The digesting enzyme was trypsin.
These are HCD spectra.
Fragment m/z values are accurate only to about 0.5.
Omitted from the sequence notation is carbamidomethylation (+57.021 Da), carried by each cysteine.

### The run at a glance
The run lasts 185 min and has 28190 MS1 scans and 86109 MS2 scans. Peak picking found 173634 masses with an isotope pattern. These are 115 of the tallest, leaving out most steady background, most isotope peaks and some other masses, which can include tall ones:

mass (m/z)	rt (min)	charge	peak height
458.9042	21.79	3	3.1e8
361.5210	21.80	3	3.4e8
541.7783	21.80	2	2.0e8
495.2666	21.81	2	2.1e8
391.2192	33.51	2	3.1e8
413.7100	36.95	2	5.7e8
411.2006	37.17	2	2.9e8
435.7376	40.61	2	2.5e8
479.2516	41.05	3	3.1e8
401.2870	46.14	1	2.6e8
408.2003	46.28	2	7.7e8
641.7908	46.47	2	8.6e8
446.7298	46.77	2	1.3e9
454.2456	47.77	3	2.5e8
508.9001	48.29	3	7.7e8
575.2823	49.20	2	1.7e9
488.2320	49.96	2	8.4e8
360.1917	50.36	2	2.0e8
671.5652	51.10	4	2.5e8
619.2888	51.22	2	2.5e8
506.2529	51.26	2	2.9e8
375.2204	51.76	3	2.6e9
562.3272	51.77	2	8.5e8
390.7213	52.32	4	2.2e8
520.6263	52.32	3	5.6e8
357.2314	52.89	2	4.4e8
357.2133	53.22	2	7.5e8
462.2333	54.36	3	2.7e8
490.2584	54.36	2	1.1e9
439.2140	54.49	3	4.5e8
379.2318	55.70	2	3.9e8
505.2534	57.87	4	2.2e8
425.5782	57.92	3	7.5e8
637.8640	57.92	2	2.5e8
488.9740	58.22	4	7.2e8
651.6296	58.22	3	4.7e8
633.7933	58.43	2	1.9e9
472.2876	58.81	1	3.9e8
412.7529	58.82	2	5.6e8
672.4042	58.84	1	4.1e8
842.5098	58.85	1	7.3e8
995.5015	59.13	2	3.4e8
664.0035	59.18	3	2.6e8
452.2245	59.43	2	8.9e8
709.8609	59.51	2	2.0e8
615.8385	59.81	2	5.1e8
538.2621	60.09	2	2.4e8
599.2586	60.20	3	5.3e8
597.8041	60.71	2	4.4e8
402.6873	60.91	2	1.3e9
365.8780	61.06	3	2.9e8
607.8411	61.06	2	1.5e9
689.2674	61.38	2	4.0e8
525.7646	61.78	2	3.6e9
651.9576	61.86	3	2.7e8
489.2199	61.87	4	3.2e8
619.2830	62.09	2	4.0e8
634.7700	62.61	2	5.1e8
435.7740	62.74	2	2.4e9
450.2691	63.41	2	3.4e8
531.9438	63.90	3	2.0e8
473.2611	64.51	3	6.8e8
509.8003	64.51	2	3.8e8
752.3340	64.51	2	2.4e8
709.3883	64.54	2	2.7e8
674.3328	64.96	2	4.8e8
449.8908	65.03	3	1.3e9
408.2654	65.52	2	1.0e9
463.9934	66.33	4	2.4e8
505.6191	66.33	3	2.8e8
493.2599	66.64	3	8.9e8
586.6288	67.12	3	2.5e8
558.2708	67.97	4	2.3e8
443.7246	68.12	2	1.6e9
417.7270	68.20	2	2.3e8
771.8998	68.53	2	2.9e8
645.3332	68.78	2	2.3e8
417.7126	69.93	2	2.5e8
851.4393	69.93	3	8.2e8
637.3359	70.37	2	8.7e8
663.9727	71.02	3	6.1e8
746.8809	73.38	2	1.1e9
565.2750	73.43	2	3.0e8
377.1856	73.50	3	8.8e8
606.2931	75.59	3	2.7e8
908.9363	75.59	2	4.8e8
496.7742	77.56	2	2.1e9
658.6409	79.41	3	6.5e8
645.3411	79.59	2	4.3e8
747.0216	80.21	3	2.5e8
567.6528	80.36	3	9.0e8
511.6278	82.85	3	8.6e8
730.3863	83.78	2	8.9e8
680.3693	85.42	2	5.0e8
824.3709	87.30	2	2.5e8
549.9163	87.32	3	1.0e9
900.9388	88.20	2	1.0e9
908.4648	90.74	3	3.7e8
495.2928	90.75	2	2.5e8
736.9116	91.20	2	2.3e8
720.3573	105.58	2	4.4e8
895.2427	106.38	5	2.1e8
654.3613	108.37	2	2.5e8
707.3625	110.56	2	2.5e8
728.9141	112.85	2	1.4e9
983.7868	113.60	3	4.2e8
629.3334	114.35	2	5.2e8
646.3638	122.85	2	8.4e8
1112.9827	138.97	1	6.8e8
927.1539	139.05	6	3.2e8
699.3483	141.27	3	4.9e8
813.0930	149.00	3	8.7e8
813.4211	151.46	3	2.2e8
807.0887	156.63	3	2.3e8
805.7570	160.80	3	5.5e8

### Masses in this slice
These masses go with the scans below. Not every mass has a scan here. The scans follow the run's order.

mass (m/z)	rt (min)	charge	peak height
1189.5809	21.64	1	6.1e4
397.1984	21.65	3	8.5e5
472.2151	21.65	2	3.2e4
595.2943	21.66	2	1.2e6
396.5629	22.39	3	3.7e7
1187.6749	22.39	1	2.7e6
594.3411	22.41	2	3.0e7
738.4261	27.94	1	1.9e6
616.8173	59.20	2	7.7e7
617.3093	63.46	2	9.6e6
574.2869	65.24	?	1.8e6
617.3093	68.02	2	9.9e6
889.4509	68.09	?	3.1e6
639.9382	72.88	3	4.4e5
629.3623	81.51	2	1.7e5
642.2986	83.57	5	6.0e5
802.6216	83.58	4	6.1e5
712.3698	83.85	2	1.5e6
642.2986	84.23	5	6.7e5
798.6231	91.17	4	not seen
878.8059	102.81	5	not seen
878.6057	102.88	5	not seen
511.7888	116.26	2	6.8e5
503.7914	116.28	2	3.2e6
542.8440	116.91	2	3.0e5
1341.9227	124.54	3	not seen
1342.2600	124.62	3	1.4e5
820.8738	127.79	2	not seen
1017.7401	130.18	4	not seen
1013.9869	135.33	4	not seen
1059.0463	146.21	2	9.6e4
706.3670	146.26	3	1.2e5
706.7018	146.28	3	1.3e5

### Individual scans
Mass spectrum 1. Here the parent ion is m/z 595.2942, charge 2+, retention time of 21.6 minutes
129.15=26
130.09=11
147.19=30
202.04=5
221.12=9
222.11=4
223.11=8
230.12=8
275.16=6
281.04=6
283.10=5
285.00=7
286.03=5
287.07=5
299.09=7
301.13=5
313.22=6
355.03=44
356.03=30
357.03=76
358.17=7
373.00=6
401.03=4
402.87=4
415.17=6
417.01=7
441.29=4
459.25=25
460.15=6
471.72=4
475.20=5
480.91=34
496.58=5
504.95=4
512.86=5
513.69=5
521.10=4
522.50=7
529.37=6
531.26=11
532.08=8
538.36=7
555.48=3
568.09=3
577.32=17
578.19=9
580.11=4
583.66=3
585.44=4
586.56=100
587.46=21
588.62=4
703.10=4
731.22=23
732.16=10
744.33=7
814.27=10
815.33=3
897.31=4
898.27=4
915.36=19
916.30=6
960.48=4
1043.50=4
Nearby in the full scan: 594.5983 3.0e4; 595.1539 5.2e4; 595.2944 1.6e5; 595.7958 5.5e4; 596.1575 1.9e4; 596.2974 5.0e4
Peptide candidates: {"NDSEREPSKK": 0.99}
Fragment ions: 129.15 y1-H2O, 147.19 y1, 202.04 a2, 230.12 b2, 275.16 y2, 299.09 b3-H2O, 441.29 y4-H2O, 459.25 y4, 460.15 y4+i, 480.91 y8²⁺, 586.56 prec-H2O²⁺, 731.22 b6, 732.16 b6+i, 744.33 y6, 897.31 b8-H2O, 915.36 b8, 916.30 b8+i, 960.48 y8, 1043.50 b9

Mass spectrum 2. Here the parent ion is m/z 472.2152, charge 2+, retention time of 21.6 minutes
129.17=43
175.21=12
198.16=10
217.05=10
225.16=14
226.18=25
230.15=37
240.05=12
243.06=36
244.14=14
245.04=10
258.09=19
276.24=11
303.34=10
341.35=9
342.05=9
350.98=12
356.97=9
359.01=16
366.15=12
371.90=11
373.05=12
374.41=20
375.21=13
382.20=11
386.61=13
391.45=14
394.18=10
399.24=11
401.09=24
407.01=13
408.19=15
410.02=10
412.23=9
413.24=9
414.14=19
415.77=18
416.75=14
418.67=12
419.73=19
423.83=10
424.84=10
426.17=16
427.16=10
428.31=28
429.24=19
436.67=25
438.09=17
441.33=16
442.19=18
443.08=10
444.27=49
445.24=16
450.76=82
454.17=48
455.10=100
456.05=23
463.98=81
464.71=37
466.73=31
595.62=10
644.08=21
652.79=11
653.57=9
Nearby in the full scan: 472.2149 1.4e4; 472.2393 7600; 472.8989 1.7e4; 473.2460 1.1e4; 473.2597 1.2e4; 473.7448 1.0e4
Peptide candidates: {"QNEGNPER": 0.95}
Fragment ions: 175.21 y1, 225.16 b2-H2O, 226.18 b2-NH3, 243.06 b2, 401.09 y3, 463.98 prec-NH3²⁺

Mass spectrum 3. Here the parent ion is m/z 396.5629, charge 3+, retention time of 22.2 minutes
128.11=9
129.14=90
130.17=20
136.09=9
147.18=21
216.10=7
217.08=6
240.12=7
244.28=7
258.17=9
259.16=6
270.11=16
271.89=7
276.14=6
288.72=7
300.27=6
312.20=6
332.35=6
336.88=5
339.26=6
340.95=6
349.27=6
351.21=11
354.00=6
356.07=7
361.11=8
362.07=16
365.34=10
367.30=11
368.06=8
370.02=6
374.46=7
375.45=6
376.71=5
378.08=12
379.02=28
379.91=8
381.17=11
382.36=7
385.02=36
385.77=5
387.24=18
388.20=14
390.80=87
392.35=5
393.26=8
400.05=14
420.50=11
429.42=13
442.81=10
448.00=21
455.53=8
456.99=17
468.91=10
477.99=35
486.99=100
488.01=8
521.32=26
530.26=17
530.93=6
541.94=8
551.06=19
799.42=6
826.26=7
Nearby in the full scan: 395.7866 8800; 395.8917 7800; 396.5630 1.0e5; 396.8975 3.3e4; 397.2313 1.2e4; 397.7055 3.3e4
Peptide candidates: {"SKDRPSKLEK": 0.99}
Fragment ions: 129.14 y1-H2O, 147.18 y1, 216.10 b2, 258.17 y2-H2O, 276.14 y2, 351.21 y6²⁺, 390.80 prec-H2O³⁺, 400.05 b7²⁺, 420.50 y7-H2O²⁺, 429.42 y7²⁺, 448.00 b8-H2O²⁺, 456.99 b8²⁺, 477.99 y8-H2O²⁺, 486.99 y8²⁺, 521.32 b9²⁺, 551.06 y9²⁺, 799.42 b7

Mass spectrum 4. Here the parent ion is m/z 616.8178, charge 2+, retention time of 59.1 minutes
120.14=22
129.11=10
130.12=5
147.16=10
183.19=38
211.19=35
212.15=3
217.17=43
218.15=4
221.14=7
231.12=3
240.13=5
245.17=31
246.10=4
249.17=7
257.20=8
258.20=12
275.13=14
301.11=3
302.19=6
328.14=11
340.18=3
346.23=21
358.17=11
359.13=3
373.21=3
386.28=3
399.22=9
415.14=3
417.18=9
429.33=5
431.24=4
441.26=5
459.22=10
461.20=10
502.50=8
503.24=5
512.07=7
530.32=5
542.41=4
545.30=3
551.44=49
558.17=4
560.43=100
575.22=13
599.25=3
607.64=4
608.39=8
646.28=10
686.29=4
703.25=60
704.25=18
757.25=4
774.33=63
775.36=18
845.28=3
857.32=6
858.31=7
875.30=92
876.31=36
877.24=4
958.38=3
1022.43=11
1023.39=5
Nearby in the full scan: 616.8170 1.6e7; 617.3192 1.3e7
Peptide candidates: {"LPFTAGANGEQK": 0.99}
Fragment ions: 120.14 immonium F, 129.11 y1-H2O, 147.16 y1, 183.19 a2, 211.19 b2, 257.20 y2-H2O, 258.20 y2-NH3, 275.13 y2, 340.18 b3-H2O, 358.17 b3, 359.13 b3+i, 431.24 a4, 441.26 b4-H2O, 459.22 b4, 461.20 y4, 530.32 b5, 558.17 y5-NH3, 560.43 y11²⁺, 575.22 y5, 646.28 y6, 686.29 y7-NH3, 703.25 y7, 704.25 y7+i, 757.25 y8-NH3, 774.33 y8, 775.36 y8+i, 857.32 y9-H2O, 858.31 y9-NH3, 875.30 y9, 876.31 y9+i, 958.38 b10, 1022.43 y10, 1023.39 y10+i

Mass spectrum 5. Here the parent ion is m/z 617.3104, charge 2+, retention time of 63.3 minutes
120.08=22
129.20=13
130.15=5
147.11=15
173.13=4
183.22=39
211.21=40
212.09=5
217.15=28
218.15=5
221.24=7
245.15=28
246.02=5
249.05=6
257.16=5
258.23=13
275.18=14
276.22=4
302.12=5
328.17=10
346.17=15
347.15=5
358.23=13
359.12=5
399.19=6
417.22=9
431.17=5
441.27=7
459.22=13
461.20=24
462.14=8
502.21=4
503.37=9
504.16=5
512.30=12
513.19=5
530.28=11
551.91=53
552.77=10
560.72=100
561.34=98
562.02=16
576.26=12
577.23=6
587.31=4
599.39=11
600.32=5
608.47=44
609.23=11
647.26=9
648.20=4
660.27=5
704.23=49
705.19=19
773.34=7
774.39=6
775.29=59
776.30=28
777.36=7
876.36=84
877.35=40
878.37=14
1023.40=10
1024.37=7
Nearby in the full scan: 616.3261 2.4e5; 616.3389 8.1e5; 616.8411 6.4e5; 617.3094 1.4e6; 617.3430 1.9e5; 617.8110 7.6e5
Compared with scan 4, the neutral mass is about 0.99 Da heavier. The peaks in common include scan 4's b2, b3, b4, b5, y1, y2, y4 and y11²⁺.
Peptide candidates: {"LPFTAGAN(+0.98)GEQK": 0.98}
Fragment ions: 120.08 immonium F, 147.11 y1, 183.22 a2, 211.21 b2, 257.16 y2-H2O, 275.18 y2, 358.23 b3, 431.17 a4, 441.27 b4-H2O, 459.22 b4, 461.20 y4, 462.14 y4+i, 502.21 a5, 503.37 y10-H2O²⁺, 512.30 b5-H2O, 513.19 b5-H2O+i, 530.28 b5, 551.91 y11-H2O²⁺, 560.72 y11²⁺, 576.26 y5, 587.31 b6, 608.47 prec-H2O²⁺, 647.26 y6, 648.20 y6+i, 704.23 y7, 705.19 y7+i, 773.34 b8, 775.29 y8, 776.30 y8+i, 876.36 y9, 877.35 y9+i, 1023.40 y10, 1024.37 y10+i

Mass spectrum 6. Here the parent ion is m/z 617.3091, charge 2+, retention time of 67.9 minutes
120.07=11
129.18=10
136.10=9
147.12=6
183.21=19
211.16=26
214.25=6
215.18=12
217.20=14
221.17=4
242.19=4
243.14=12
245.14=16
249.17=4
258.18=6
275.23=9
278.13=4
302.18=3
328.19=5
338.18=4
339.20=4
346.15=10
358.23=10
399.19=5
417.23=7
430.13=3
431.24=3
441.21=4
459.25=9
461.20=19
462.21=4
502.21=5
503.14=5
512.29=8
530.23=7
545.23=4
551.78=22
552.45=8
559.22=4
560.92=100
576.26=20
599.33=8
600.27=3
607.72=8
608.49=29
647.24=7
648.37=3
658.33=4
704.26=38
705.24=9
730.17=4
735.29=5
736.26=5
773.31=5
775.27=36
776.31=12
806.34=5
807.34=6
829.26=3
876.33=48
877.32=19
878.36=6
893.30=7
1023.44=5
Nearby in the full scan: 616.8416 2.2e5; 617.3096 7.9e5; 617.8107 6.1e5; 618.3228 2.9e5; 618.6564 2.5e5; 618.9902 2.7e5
Same precursor as scan 5, but 5 min later. The peaks in common include scan 5's y4, y5, y6, y7, y8, y9, y10 and y11²⁺.
Peptide candidates: {"LPFTAGAN(+0.98)GEQK": 0.95}
Fragment ions: 120.07 immonium F, 129.18 y1-H2O, 147.12 y1, 183.21 a2, 211.16 b2, 258.18 y2-NH3, 275.23 y2, 358.23 b3, 431.24 a4, 441.21 b4-H2O, 459.25 b4, 461.20 y4, 462.21 y4+i, 502.21 a5, 512.29 b5-H2O, 530.23 b5, 551.78 y11-H2O²⁺, 560.92 y11²⁺, 576.26 y5, 608.49 prec-H2O²⁺, 647.24 y6, 648.37 y6+i, 658.33 b7, 704.26 y7, 705.24 y7+i, 773.31 b8, 775.27 y8, 776.31 y8+i, 876.33 y9, 877.32 y9+i, 1023.44 y10

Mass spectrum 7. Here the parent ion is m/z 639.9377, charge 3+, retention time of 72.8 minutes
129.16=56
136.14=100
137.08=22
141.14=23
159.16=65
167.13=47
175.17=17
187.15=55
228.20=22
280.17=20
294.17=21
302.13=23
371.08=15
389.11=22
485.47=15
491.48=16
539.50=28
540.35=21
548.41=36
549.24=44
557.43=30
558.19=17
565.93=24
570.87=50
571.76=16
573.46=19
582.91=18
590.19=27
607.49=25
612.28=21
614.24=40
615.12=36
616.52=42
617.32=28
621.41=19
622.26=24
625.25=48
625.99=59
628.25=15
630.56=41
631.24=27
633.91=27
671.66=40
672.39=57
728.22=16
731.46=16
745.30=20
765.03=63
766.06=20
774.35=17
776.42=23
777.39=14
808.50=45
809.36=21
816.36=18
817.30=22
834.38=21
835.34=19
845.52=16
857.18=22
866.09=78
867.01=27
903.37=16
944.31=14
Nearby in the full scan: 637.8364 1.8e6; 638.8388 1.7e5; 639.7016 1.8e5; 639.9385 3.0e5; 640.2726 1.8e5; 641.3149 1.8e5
Peptide candidates: {"GEDSWDSPVTDYRDM(+15.99)K as its M+1 isotope": 0.99}
Fragment ions: 129.16 y1-H2O, 136.14 immonium Y, 159.16 immonium W, 187.15 b2, 294.17 y2, 302.13 b3, 371.08 b4-H2O, 389.11 b4, 539.50 y13³⁺, 570.87 y9²⁺, 614.24 y10²⁺, 633.91 prec-H2O³⁺, 671.66 y11²⁺, 728.22 y5, 765.03 y12²⁺, 808.50 y13²⁺, 866.09 y14²⁺, 944.31 y7

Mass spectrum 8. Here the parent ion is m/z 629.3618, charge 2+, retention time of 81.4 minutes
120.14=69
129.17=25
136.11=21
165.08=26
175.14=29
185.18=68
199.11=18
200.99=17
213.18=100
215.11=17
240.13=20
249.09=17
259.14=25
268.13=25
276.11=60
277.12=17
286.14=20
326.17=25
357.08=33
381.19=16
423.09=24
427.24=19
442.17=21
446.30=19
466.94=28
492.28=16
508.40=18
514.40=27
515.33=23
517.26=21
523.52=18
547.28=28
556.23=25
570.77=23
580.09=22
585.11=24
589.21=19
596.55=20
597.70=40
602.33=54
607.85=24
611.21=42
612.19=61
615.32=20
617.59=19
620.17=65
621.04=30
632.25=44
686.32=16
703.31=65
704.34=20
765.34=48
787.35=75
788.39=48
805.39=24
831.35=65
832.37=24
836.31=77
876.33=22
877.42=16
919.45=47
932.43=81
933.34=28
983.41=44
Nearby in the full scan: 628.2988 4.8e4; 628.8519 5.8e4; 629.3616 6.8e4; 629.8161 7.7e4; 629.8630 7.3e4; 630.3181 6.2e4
Peptide candidates: {"VLLTQADALASR": 0.99}
Fragment ions: 175.14 y1, 185.18 a2, 213.18 b2, 326.17 b3, 427.24 b4, 446.30 y4, 466.94 y9²⁺, 517.26 y5, 523.52 y10²⁺, 620.17 prec-H2O²⁺, 632.25 y6, 686.32 y7-NH3, 703.31 y7, 704.34 y7+i, 831.35 y8, 832.37 y8+i, 932.43 y9, 933.34 y9+i

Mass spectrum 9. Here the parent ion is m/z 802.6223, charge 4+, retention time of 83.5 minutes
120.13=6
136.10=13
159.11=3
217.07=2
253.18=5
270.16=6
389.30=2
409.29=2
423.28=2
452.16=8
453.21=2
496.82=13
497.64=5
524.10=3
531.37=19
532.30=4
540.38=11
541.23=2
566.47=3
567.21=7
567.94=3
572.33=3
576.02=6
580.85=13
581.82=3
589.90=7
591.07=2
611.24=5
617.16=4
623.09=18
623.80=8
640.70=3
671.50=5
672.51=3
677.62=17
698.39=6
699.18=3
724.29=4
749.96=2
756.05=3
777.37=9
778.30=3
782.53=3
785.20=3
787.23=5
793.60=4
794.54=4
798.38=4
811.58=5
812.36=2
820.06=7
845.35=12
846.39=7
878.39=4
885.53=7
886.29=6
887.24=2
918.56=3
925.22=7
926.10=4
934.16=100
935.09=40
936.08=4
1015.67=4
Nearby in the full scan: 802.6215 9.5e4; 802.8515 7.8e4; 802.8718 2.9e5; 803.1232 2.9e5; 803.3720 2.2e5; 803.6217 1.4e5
Peptide candidates: {"LRPEDSFM(+15.99)SVYPMQTEHHQTPLDYNR": 0.98}
Fragment ions: 120.13 immonium F, 136.10 immonium Y, 253.18 b2-NH3, 270.16 b2, 452.16 y3, 453.21 y3+i, 496.82 b8²⁺, 531.37 b9-H2O²⁺, 540.38 b9²⁺, 567.21 y4, 580.85 b10-H2O²⁺, 611.24 b5, 623.09 y15³⁺, 677.62 y16³⁺, 698.39 b6, 777.37 y6, 778.30 y6+i, 845.35 b7, 846.39 b7+i, 878.39 y7, 885.53 y14²⁺, 934.16 y15²⁺

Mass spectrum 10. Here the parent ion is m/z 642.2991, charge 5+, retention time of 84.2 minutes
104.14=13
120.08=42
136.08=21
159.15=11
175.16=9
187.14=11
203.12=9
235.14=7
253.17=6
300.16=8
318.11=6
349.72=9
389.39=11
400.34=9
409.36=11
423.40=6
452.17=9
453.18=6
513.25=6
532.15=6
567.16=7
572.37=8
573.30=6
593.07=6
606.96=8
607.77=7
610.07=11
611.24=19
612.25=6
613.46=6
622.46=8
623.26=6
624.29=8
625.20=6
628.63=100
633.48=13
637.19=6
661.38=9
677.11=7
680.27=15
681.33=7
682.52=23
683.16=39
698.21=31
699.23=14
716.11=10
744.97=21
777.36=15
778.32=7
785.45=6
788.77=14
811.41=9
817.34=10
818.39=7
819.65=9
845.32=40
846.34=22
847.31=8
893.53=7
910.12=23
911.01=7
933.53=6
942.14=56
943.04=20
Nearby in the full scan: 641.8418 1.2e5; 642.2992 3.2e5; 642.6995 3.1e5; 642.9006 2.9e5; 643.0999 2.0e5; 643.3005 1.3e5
Same neutral mass as scan 9, in a different charge state. A modification may sit on another residue here, which would move the fragments between the two sites. The peaks in common include that scan's b5, b6, b7, y3, y4 and y6.
Peptide candidates: {"LRPEDSFMSVYPM(+15.99)QTEHHQTPLDYNR": 0.95}
Fragment ions: 104.14 immonium M, 120.08 immonium F, 136.08 immonium Y, 175.16 y1 or b3-H2O²⁺, 253.17 b2-NH3, 349.72 b6²⁺, 389.39 y6²⁺, 452.17 y3, 532.15 b9²⁺, 567.16 y4, 572.37 y9²⁺, 611.24 b5, 612.25 b5+i, 628.63 y15³⁺, 680.27 y5, 698.21 b6, 699.23 b6+i, 777.36 y6, 778.32 y6+i, 785.45 b13²⁺, 817.34 a7, 845.32 b7, 846.34 b7+i, 893.53 y14²⁺, 942.14 y15²⁺

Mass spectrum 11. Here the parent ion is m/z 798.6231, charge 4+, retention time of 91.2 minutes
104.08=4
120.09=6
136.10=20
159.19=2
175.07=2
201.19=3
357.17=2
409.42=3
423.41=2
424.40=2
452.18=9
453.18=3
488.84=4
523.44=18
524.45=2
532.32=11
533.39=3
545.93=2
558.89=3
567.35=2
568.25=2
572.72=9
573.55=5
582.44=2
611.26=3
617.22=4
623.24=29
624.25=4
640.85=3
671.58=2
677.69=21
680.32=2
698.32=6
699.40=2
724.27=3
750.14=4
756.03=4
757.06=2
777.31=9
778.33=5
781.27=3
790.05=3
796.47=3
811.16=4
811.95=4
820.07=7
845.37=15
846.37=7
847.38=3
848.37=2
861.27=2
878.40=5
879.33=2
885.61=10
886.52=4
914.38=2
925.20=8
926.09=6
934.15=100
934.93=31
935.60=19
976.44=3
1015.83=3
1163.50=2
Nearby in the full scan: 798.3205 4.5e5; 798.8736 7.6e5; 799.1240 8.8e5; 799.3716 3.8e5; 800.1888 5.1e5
Compared with scan 10, the neutral mass is about 16.00 Da lighter. The peaks in common include scan 10's b5, b6, b7, b9²⁺, y3, y4 and y6. Shifted by that mass, divided by the ion's charge: scan 10's y14²⁺ to 885.61, y15²⁺ to 934.15, y15³⁺ to 623.24.
Peptide candidates: {"LRPEDSFMSVYPMQTEHHQTPLDYNR": 0.99}
Fragment ions: 104.08 immonium M, 120.09 immonium F, 136.10 immonium Y, 175.07 y1, 452.18 y3, 453.18 y3+i, 488.84 b8²⁺, 523.44 b9-H2O²⁺, 532.32 b9²⁺, 567.35 y4, 572.72 y9²⁺ or b10-H2O²⁺, 611.26 b5, 623.24 y15³⁺, 640.85 y10²⁺, 677.69 y16³⁺ or b17-H2O³⁺, 698.32 b6, 699.40 b6+i, 777.31 y6, 778.33 y6+i, 820.07 y13²⁺, 845.37 b7, 846.37 b7+i, 878.40 y7, 879.33 y7+i, 885.61 y14²⁺, 925.20 y15-H2O²⁺ or y15-NH3²⁺, 934.15 y15²⁺, 976.44 b8

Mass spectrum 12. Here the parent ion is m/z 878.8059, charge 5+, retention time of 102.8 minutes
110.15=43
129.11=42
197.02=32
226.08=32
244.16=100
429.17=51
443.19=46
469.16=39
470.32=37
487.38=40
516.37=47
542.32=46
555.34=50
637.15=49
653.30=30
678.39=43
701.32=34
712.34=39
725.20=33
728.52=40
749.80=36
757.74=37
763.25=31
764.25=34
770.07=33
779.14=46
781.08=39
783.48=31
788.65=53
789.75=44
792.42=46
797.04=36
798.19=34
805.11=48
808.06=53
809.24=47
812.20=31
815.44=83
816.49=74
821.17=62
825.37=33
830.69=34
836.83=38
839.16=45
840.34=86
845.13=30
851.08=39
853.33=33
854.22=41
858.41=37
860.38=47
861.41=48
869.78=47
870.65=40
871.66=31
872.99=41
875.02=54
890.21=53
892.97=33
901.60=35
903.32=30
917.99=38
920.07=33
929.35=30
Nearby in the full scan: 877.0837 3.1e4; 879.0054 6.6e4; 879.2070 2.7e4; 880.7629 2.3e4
Peptide candidates: {"ENSRPM(+15.99)GDQIQEPESEHGSEPDFLHNPQMQISWLGQPK as its M+1 isotope": 0.85}
Fragment ions: 110.15 immonium H, 129.11 y1-H2O, 244.16 y2, 429.17 y4, 516.37 b9²⁺, 542.32 y5, 701.32 b12²⁺, 728.52 y6, 815.44 y7, 875.02 prec-H2O⁵⁺, 903.32 b8

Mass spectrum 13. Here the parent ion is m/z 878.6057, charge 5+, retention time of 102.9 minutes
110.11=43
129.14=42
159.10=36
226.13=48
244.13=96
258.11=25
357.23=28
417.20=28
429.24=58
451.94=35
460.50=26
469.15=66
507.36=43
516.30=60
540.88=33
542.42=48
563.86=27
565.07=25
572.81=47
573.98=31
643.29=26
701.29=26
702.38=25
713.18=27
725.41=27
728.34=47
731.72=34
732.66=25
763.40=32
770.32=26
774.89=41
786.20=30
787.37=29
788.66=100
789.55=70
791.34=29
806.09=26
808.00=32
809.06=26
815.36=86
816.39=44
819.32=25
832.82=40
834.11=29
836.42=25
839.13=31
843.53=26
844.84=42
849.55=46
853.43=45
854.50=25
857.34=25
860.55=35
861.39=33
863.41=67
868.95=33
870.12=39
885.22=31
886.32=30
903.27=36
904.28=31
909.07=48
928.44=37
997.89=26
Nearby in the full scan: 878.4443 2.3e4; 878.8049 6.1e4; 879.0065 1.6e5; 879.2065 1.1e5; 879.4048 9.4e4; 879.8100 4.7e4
Peptide candidates: {"ENSRPM(+15.99)GDQIQEPESEHGSEPDFLHNPQMQISWLGQPK": 0.90}
Fragment ions: 110.11 immonium H, 129.14 y1-H2O, 159.10 immonium W, 226.13 y2-H2O or b2-H2O, 244.13 y2 or b2, 429.24 y4, 516.30 b9²⁺, 542.42 y5, 572.81 b10²⁺, 701.29 b12²⁺, 713.18 b6-H2O, 728.34 y6, 770.32 b7-H2O, 815.36 y7, 816.39 y7+i, 849.55 y22³⁺, 903.27 b8, 928.44 y8

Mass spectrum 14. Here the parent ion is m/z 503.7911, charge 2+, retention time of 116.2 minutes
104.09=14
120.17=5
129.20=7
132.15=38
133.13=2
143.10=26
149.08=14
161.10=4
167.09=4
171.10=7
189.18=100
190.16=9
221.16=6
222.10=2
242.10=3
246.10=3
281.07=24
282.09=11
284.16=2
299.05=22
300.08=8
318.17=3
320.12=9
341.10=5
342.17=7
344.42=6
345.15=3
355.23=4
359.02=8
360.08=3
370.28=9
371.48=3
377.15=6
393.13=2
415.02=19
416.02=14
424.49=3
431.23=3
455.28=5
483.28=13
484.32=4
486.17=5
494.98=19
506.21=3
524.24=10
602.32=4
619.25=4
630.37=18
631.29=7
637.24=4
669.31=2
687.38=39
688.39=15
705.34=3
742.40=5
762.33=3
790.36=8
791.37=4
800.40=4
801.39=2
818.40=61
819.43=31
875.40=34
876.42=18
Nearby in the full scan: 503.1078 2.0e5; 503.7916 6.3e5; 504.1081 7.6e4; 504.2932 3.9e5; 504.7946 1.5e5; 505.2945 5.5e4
Peptide candidates: {"KAGLLFGMGL": 0.99}
Fragment ions: 104.09 immonium M, 120.17 immonium F, 132.15 y1, 171.10 y2-H2O, 189.18 y2, 320.12 y3, 342.17 a4, 370.28 b4, 371.48 b4+i, 377.15 y4, 455.28 a5, 483.28 b5, 484.32 b5+i, 494.98 prec-H2O²⁺, 506.21 y5-H2O, 524.24 y5, 619.25 y6-H2O, 630.37 b6, 631.29 b6+i, 637.24 y6, 669.31 b7-H2O, 687.38 b7, 688.39 b7+i, 800.40 b8-H2O, 818.40 b8, 819.43 b8+i, 875.40 b9, 876.42 b9+i

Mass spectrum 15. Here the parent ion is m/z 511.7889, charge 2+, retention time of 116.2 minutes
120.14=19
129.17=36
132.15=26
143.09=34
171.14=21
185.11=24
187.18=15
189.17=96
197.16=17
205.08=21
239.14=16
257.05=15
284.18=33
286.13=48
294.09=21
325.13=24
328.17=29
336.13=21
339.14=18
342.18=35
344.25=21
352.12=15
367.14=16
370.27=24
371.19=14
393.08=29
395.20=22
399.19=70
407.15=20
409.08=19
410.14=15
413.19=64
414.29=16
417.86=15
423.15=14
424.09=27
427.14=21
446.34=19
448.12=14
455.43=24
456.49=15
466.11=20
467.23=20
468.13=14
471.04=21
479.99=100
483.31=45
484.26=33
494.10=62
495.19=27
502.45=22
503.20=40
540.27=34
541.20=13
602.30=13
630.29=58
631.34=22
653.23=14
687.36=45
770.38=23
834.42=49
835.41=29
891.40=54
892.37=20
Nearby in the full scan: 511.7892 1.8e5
Relative to scan 14, this peptide measures about 16.00 Da heavier. The peaks in common include that scan's b4, b5, b6, b7, y1 and y2. Moved by the same mass: scan 14's b8 to 834.42, b9 to 891.40, y3 to 336.13, y4 to 393.08, y5 to 540.27.
Peptide candidates: {"KAGLLFGM(+15.99)GL": 0.99}
Fragment ions: 120.14 immonium F, 132.15 y1, 171.14 y2-H2O, 189.17 y2, 239.14 b3-H2O, 257.05 b3, 336.13 y3, 342.18 a4, 352.12 b4-H2O, 370.27 b4, 393.08 y4, 483.31 b5, 540.27 y5, 541.20 y5+i, 630.29 b6, 631.34 b6+i, 653.23 y6, 687.36 b7, 834.42 b8, 835.41 b8+i, 891.40 b9, 892.37 b9+i

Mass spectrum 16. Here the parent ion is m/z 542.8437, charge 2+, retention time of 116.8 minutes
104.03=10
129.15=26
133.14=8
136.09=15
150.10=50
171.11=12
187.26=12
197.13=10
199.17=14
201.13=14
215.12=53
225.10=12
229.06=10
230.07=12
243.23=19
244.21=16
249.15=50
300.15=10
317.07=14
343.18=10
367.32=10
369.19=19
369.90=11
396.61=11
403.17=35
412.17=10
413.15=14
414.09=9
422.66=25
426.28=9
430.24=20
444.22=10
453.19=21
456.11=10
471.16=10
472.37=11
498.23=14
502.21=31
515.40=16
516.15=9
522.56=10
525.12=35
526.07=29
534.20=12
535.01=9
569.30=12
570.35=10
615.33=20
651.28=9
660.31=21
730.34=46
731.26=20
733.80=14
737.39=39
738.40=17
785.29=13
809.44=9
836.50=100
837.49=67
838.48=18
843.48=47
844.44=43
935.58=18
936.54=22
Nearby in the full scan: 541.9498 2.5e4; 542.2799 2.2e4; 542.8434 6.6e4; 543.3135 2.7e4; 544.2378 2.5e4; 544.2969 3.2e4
Peptide candidates: {"KLTLLPAVVM": 0.99}
Fragment ions: 104.03 immonium M, 150.10 y1, 225.10 b2-NH3, 249.15 y2, 343.18 b3, 569.30 b5, 737.39 b7, 738.40 b7+i, 836.50 b8, 837.49 b8+i, 843.48 y8, 935.58 b9

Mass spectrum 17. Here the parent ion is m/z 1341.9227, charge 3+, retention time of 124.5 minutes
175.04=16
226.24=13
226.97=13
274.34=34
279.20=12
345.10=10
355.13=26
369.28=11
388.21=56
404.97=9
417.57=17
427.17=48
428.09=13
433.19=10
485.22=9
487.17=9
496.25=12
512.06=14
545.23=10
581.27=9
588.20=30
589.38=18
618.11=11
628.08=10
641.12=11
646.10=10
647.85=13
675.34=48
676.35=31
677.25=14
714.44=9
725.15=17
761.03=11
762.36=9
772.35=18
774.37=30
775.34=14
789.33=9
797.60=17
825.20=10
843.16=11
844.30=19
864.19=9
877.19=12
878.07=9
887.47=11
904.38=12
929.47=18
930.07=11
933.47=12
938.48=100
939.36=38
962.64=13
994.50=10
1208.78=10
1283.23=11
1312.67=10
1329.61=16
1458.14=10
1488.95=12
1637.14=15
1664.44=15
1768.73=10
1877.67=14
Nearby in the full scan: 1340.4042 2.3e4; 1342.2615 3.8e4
Peptide candidates: {"ENDSSEEVDVFQGSSPVDDIPQEETEEEEVSTVNVR": 0.90}
Fragment ions: 175.04 y1, 226.97 b2-NH3, 274.34 y2, 388.21 y3, 487.17 y4, 581.27 y10²⁺, 588.20 y5, 675.34 y6, 761.03 y13²⁺, 762.36 b14²⁺, 774.37 y7, 775.34 y7+i, 994.50 y17²⁺

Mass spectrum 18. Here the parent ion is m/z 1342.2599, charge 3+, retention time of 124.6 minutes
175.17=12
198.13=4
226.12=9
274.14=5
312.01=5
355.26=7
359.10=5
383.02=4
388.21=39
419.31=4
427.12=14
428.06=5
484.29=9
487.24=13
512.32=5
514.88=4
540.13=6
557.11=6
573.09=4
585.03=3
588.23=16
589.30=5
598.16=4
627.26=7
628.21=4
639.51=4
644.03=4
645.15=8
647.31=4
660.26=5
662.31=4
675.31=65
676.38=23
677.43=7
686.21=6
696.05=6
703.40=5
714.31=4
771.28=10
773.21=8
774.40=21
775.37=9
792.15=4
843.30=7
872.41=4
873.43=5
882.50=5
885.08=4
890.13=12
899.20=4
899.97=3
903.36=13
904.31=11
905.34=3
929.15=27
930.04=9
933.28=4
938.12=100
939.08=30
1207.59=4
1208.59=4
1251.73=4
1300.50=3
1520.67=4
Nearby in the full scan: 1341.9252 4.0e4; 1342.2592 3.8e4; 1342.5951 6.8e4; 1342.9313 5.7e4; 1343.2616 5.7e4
Peptide candidates: {"ENDSSEEVDVFQGSSPVDDIPQEETEEEEVSTVNVR as its M+1 isotope": 0.90}
Fragment ions: 175.17 y1, 226.12 b2-H2O, 274.14 y2, 359.10 b3, 388.21 y3, 487.24 y4, 588.23 y5, 589.30 y5+i, 645.15 b6-NH3, 662.31 b6, 675.31 y6, 676.38 y6+i, 773.21 b7-H2O, 774.40 y7, 775.37 y7+i, 872.41 b8-H2O, 890.13 b8, 903.36 y8, 938.12 y16²⁺, 1207.59 y21²⁺, 1520.67 y13

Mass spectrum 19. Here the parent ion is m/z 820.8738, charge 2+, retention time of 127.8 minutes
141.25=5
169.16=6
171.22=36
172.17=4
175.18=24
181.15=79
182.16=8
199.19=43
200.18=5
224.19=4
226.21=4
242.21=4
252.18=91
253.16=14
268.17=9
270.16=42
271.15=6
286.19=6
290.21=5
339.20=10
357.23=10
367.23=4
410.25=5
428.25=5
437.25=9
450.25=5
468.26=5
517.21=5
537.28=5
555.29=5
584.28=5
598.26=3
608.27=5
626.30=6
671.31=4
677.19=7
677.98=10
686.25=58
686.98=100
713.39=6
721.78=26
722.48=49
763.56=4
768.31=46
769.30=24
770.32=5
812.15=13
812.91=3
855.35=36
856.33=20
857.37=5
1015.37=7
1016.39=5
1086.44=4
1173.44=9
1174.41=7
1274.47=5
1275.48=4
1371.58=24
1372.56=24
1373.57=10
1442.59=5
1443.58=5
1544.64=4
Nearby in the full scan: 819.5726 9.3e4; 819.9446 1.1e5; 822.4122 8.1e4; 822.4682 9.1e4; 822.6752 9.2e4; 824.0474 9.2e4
Peptide candidates: {"PTAPTSACSPSFFDR": 0.99}
Fragment ions: 171.22 a2, 175.18 y1, 181.15 b2-H2O, 199.19 b2, 242.21 a3, 252.18 b3-H2O, 270.16 b3, 290.21 y2, 339.20 a4, 367.23 b4, 428.25 y7²⁺, 437.25 y3, 450.25 b5-H2O, 468.26 b5, 537.28 b6-H2O, 555.29 b6, 584.28 y4, 598.26 a7, 608.27 b7-H2O, 626.30 b7, 671.31 y5, 686.25 y12²⁺, 721.78 y13²⁺, 768.31 y6, 769.30 y6+i, 812.15 prec-H2O²⁺, 855.35 y7, 856.33 y7+i, 1015.37 y8, 1016.39 y8+i, 1086.44 y9, 1173.44 y10, 1174.41 y10+i, 1274.47 y11, 1275.48 y11+i, 1371.58 y12, 1372.56 y12+i, 1442.59 y13, 1443.58 y13+i

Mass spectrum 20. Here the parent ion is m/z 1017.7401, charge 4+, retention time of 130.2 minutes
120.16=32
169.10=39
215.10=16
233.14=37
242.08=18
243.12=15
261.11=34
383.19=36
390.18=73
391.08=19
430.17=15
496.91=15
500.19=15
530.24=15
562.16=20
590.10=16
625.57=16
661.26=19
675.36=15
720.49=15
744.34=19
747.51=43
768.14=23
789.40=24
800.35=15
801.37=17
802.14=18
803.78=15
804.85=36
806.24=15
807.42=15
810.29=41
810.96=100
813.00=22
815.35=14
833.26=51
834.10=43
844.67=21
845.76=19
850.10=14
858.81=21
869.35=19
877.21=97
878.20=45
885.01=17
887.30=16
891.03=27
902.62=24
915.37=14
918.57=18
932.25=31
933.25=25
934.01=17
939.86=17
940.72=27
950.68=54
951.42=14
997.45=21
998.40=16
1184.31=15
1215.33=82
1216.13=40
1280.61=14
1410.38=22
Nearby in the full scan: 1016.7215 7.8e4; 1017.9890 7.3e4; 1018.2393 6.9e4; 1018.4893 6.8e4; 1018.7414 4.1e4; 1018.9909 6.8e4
Peptide candidates: {"LQSGQFGDVGFNPYEPAVDFFSGDVM(+15.99)IHPVTNRPADK": 0.90}
Fragment ions: 120.16 immonium F, 242.08 b2, 430.17 y4, 661.26 b6, 747.51 y13²⁺, 801.37 y7, 815.35 b8-H2O, 833.26 b8, 877.21 y16²⁺, 915.37 b9-NH3, 932.25 b9, 950.68 y17²⁺, 997.45 y9, 998.40 y9+i, 1215.33 y22²⁺

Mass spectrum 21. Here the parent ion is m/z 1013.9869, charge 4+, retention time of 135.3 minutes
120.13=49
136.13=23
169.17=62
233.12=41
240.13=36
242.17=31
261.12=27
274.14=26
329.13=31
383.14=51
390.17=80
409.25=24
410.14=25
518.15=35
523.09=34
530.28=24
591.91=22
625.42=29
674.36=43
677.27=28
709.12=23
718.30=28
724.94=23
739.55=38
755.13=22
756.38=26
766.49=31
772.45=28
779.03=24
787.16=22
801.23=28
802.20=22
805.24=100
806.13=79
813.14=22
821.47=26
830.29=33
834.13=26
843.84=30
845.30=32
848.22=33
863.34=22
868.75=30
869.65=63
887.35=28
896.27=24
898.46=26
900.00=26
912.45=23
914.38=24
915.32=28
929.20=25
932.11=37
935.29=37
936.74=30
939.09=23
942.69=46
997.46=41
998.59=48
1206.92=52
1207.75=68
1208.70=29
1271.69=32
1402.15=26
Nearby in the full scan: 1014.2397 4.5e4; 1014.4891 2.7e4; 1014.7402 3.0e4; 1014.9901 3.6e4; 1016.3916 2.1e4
Peptide candidates: {"LQSGQFGDVGFNPYEPAVDFFSGDVMIHPVTNRPADK as its M+1 isotope": 0.60, "LQSGQFGDVGFNPYEPAVDFFSGDVMIHPVTN(+0.98)RPADK": 0.05, "LQSGQFGDVGFN(+0.98)PYEPAVDFFSGDVMIHPVTNRPADK": 0.05}
Fragment ions for the first candidate: 120.13 immonium F, 136.13 immonium Y, 242.17 b2, 329.13 b3, 718.30 b7, 739.55 y13²⁺, 801.23 y7, 805.24 y22³⁺, 848.22 y23³⁺, 914.38 b9-H2O, 915.32 b9-NH3, 942.69 y17²⁺, 997.46 y9, 1206.92 y22²⁺, 1271.69 y23²⁺, 1402.15 y25²⁺

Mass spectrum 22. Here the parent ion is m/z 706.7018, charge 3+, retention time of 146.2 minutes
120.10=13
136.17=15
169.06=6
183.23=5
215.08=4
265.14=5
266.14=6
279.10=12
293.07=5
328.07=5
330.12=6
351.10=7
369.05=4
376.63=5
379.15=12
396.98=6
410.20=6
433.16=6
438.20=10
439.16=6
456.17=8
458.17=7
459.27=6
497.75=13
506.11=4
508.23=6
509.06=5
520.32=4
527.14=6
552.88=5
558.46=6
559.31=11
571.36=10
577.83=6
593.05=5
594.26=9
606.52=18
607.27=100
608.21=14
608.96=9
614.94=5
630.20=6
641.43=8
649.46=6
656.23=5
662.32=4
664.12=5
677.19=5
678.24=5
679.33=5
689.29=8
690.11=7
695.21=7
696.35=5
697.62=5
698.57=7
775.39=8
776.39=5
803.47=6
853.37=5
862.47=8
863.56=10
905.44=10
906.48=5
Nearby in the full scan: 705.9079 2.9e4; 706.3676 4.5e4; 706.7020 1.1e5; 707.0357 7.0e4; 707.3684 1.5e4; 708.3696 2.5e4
Peptide candidates: {"EYYAPAPLPPGVSGFLPWR as its M+1 isotope": 0.99}
Fragment ions: 120.10 immonium F, 136.17 immonium Y, 265.14 a2, 293.07 b2, 438.20 b3-H2O, 456.17 b3, 458.17 y3, 527.14 b4, 558.46 y10²⁺, 571.36 y4, 607.27 y11²⁺, 695.21 b6, 775.39 y6, 776.39 y6+i, 862.47 y7, 905.44 b8, 906.48 b8+i

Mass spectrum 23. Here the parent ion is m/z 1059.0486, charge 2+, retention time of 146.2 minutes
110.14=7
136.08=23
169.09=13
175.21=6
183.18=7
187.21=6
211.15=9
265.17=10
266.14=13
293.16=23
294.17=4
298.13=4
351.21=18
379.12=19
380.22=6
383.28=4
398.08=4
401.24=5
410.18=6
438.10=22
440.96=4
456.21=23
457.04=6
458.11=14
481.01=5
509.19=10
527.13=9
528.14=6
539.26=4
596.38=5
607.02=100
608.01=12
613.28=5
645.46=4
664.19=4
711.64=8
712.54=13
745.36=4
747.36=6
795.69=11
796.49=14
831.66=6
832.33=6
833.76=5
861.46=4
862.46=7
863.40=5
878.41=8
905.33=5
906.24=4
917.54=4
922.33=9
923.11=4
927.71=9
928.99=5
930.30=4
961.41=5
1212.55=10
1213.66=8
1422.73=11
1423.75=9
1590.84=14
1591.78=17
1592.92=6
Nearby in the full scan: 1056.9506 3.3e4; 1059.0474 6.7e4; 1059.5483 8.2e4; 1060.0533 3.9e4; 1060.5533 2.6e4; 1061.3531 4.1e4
Peptide candidates: {"EYYAPAPLPPGVSGFLPWR": 0.99}
Fragment ions: 136.08 immonium Y, 175.21 y1, 265.17 a2, 293.16 b2, 438.10 b3-H2O, 456.21 b3, 457.04 b3+i, 458.11 y3, 509.19 b4-H2O, 527.13 b4, 596.38 a5, 607.02 y11²⁺, 747.36 y14²⁺, 831.66 y16²⁺, 862.46 y7, 863.40 y7+i, 905.33 b8, 961.41 y8, 1212.55 y11, 1213.66 y11+i, 1422.73 y13, 1423.75 y13+i, 1590.84 y15, 1591.78 y15+i

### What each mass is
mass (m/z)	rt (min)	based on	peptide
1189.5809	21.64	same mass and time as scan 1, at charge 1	NDSEREPSKK
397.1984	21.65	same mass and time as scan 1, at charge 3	NDSEREPSKK
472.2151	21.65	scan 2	QNEGNPER
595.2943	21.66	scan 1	NDSEREPSKK
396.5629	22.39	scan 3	SKDRPSKLEK
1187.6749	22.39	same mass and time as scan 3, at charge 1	SKDRPSKLEK
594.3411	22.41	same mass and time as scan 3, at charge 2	SKDRPSKLEK
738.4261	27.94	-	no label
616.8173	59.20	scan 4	LPFTAGANGEQK
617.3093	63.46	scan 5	LPFTAGAN(+0.98)GEQK
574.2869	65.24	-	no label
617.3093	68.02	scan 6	LPFTAGAN(+0.98)GEQK
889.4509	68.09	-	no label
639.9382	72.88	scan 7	GEDSWDSPVTDYRDM(+15.99)K as its M+1 isotope
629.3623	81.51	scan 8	VLLTQADALASR
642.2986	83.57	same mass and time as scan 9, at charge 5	LRPEDSFM(+15.99)SVYPMQTEHHQTPLDYNR
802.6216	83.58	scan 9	LRPEDSFM(+15.99)SVYPMQTEHHQTPLDYNR
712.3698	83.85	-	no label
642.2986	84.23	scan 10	LRPEDSFMSVYPM(+15.99)QTEHHQTPLDYNR
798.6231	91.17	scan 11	LRPEDSFMSVYPMQTEHHQTPLDYNR
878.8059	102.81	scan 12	ENSRPM(+15.99)GDQIQEPESEHGSEPDFLHNPQMQISWLGQPK as its M+1 isotope
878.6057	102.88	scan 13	ENSRPM(+15.99)GDQIQEPESEHGSEPDFLHNPQMQISWLGQPK
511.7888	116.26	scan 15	KAGLLFGM(+15.99)GL
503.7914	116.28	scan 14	KAGLLFGMGL
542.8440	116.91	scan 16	KLTLLPAVVM
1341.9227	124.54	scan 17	ENDSSEEVDVFQGSSPVDDIPQEETEEEEVSTVNVR
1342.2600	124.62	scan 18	ENDSSEEVDVFQGSSPVDDIPQEETEEEEVSTVNVR as its M+1 isotope
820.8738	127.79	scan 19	PTAPTSACSPSFFDR
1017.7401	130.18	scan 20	LQSGQFGDVGFNPYEPAVDFFSGDVM(+15.99)IHPVTNRPADK
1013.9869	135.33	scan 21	LQSGQFGDVGFNPYEPAVDFFSGDVMIHPVTNRPADK as its M+1 isotope (uncertain)
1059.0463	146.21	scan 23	EYYAPAPLPPGVSGFLPWR
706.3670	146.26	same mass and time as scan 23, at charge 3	EYYAPAPLPPGVSGFLPWR
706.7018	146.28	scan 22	EYYAPAPLPPGVSGFLPWR as its M+1 isotope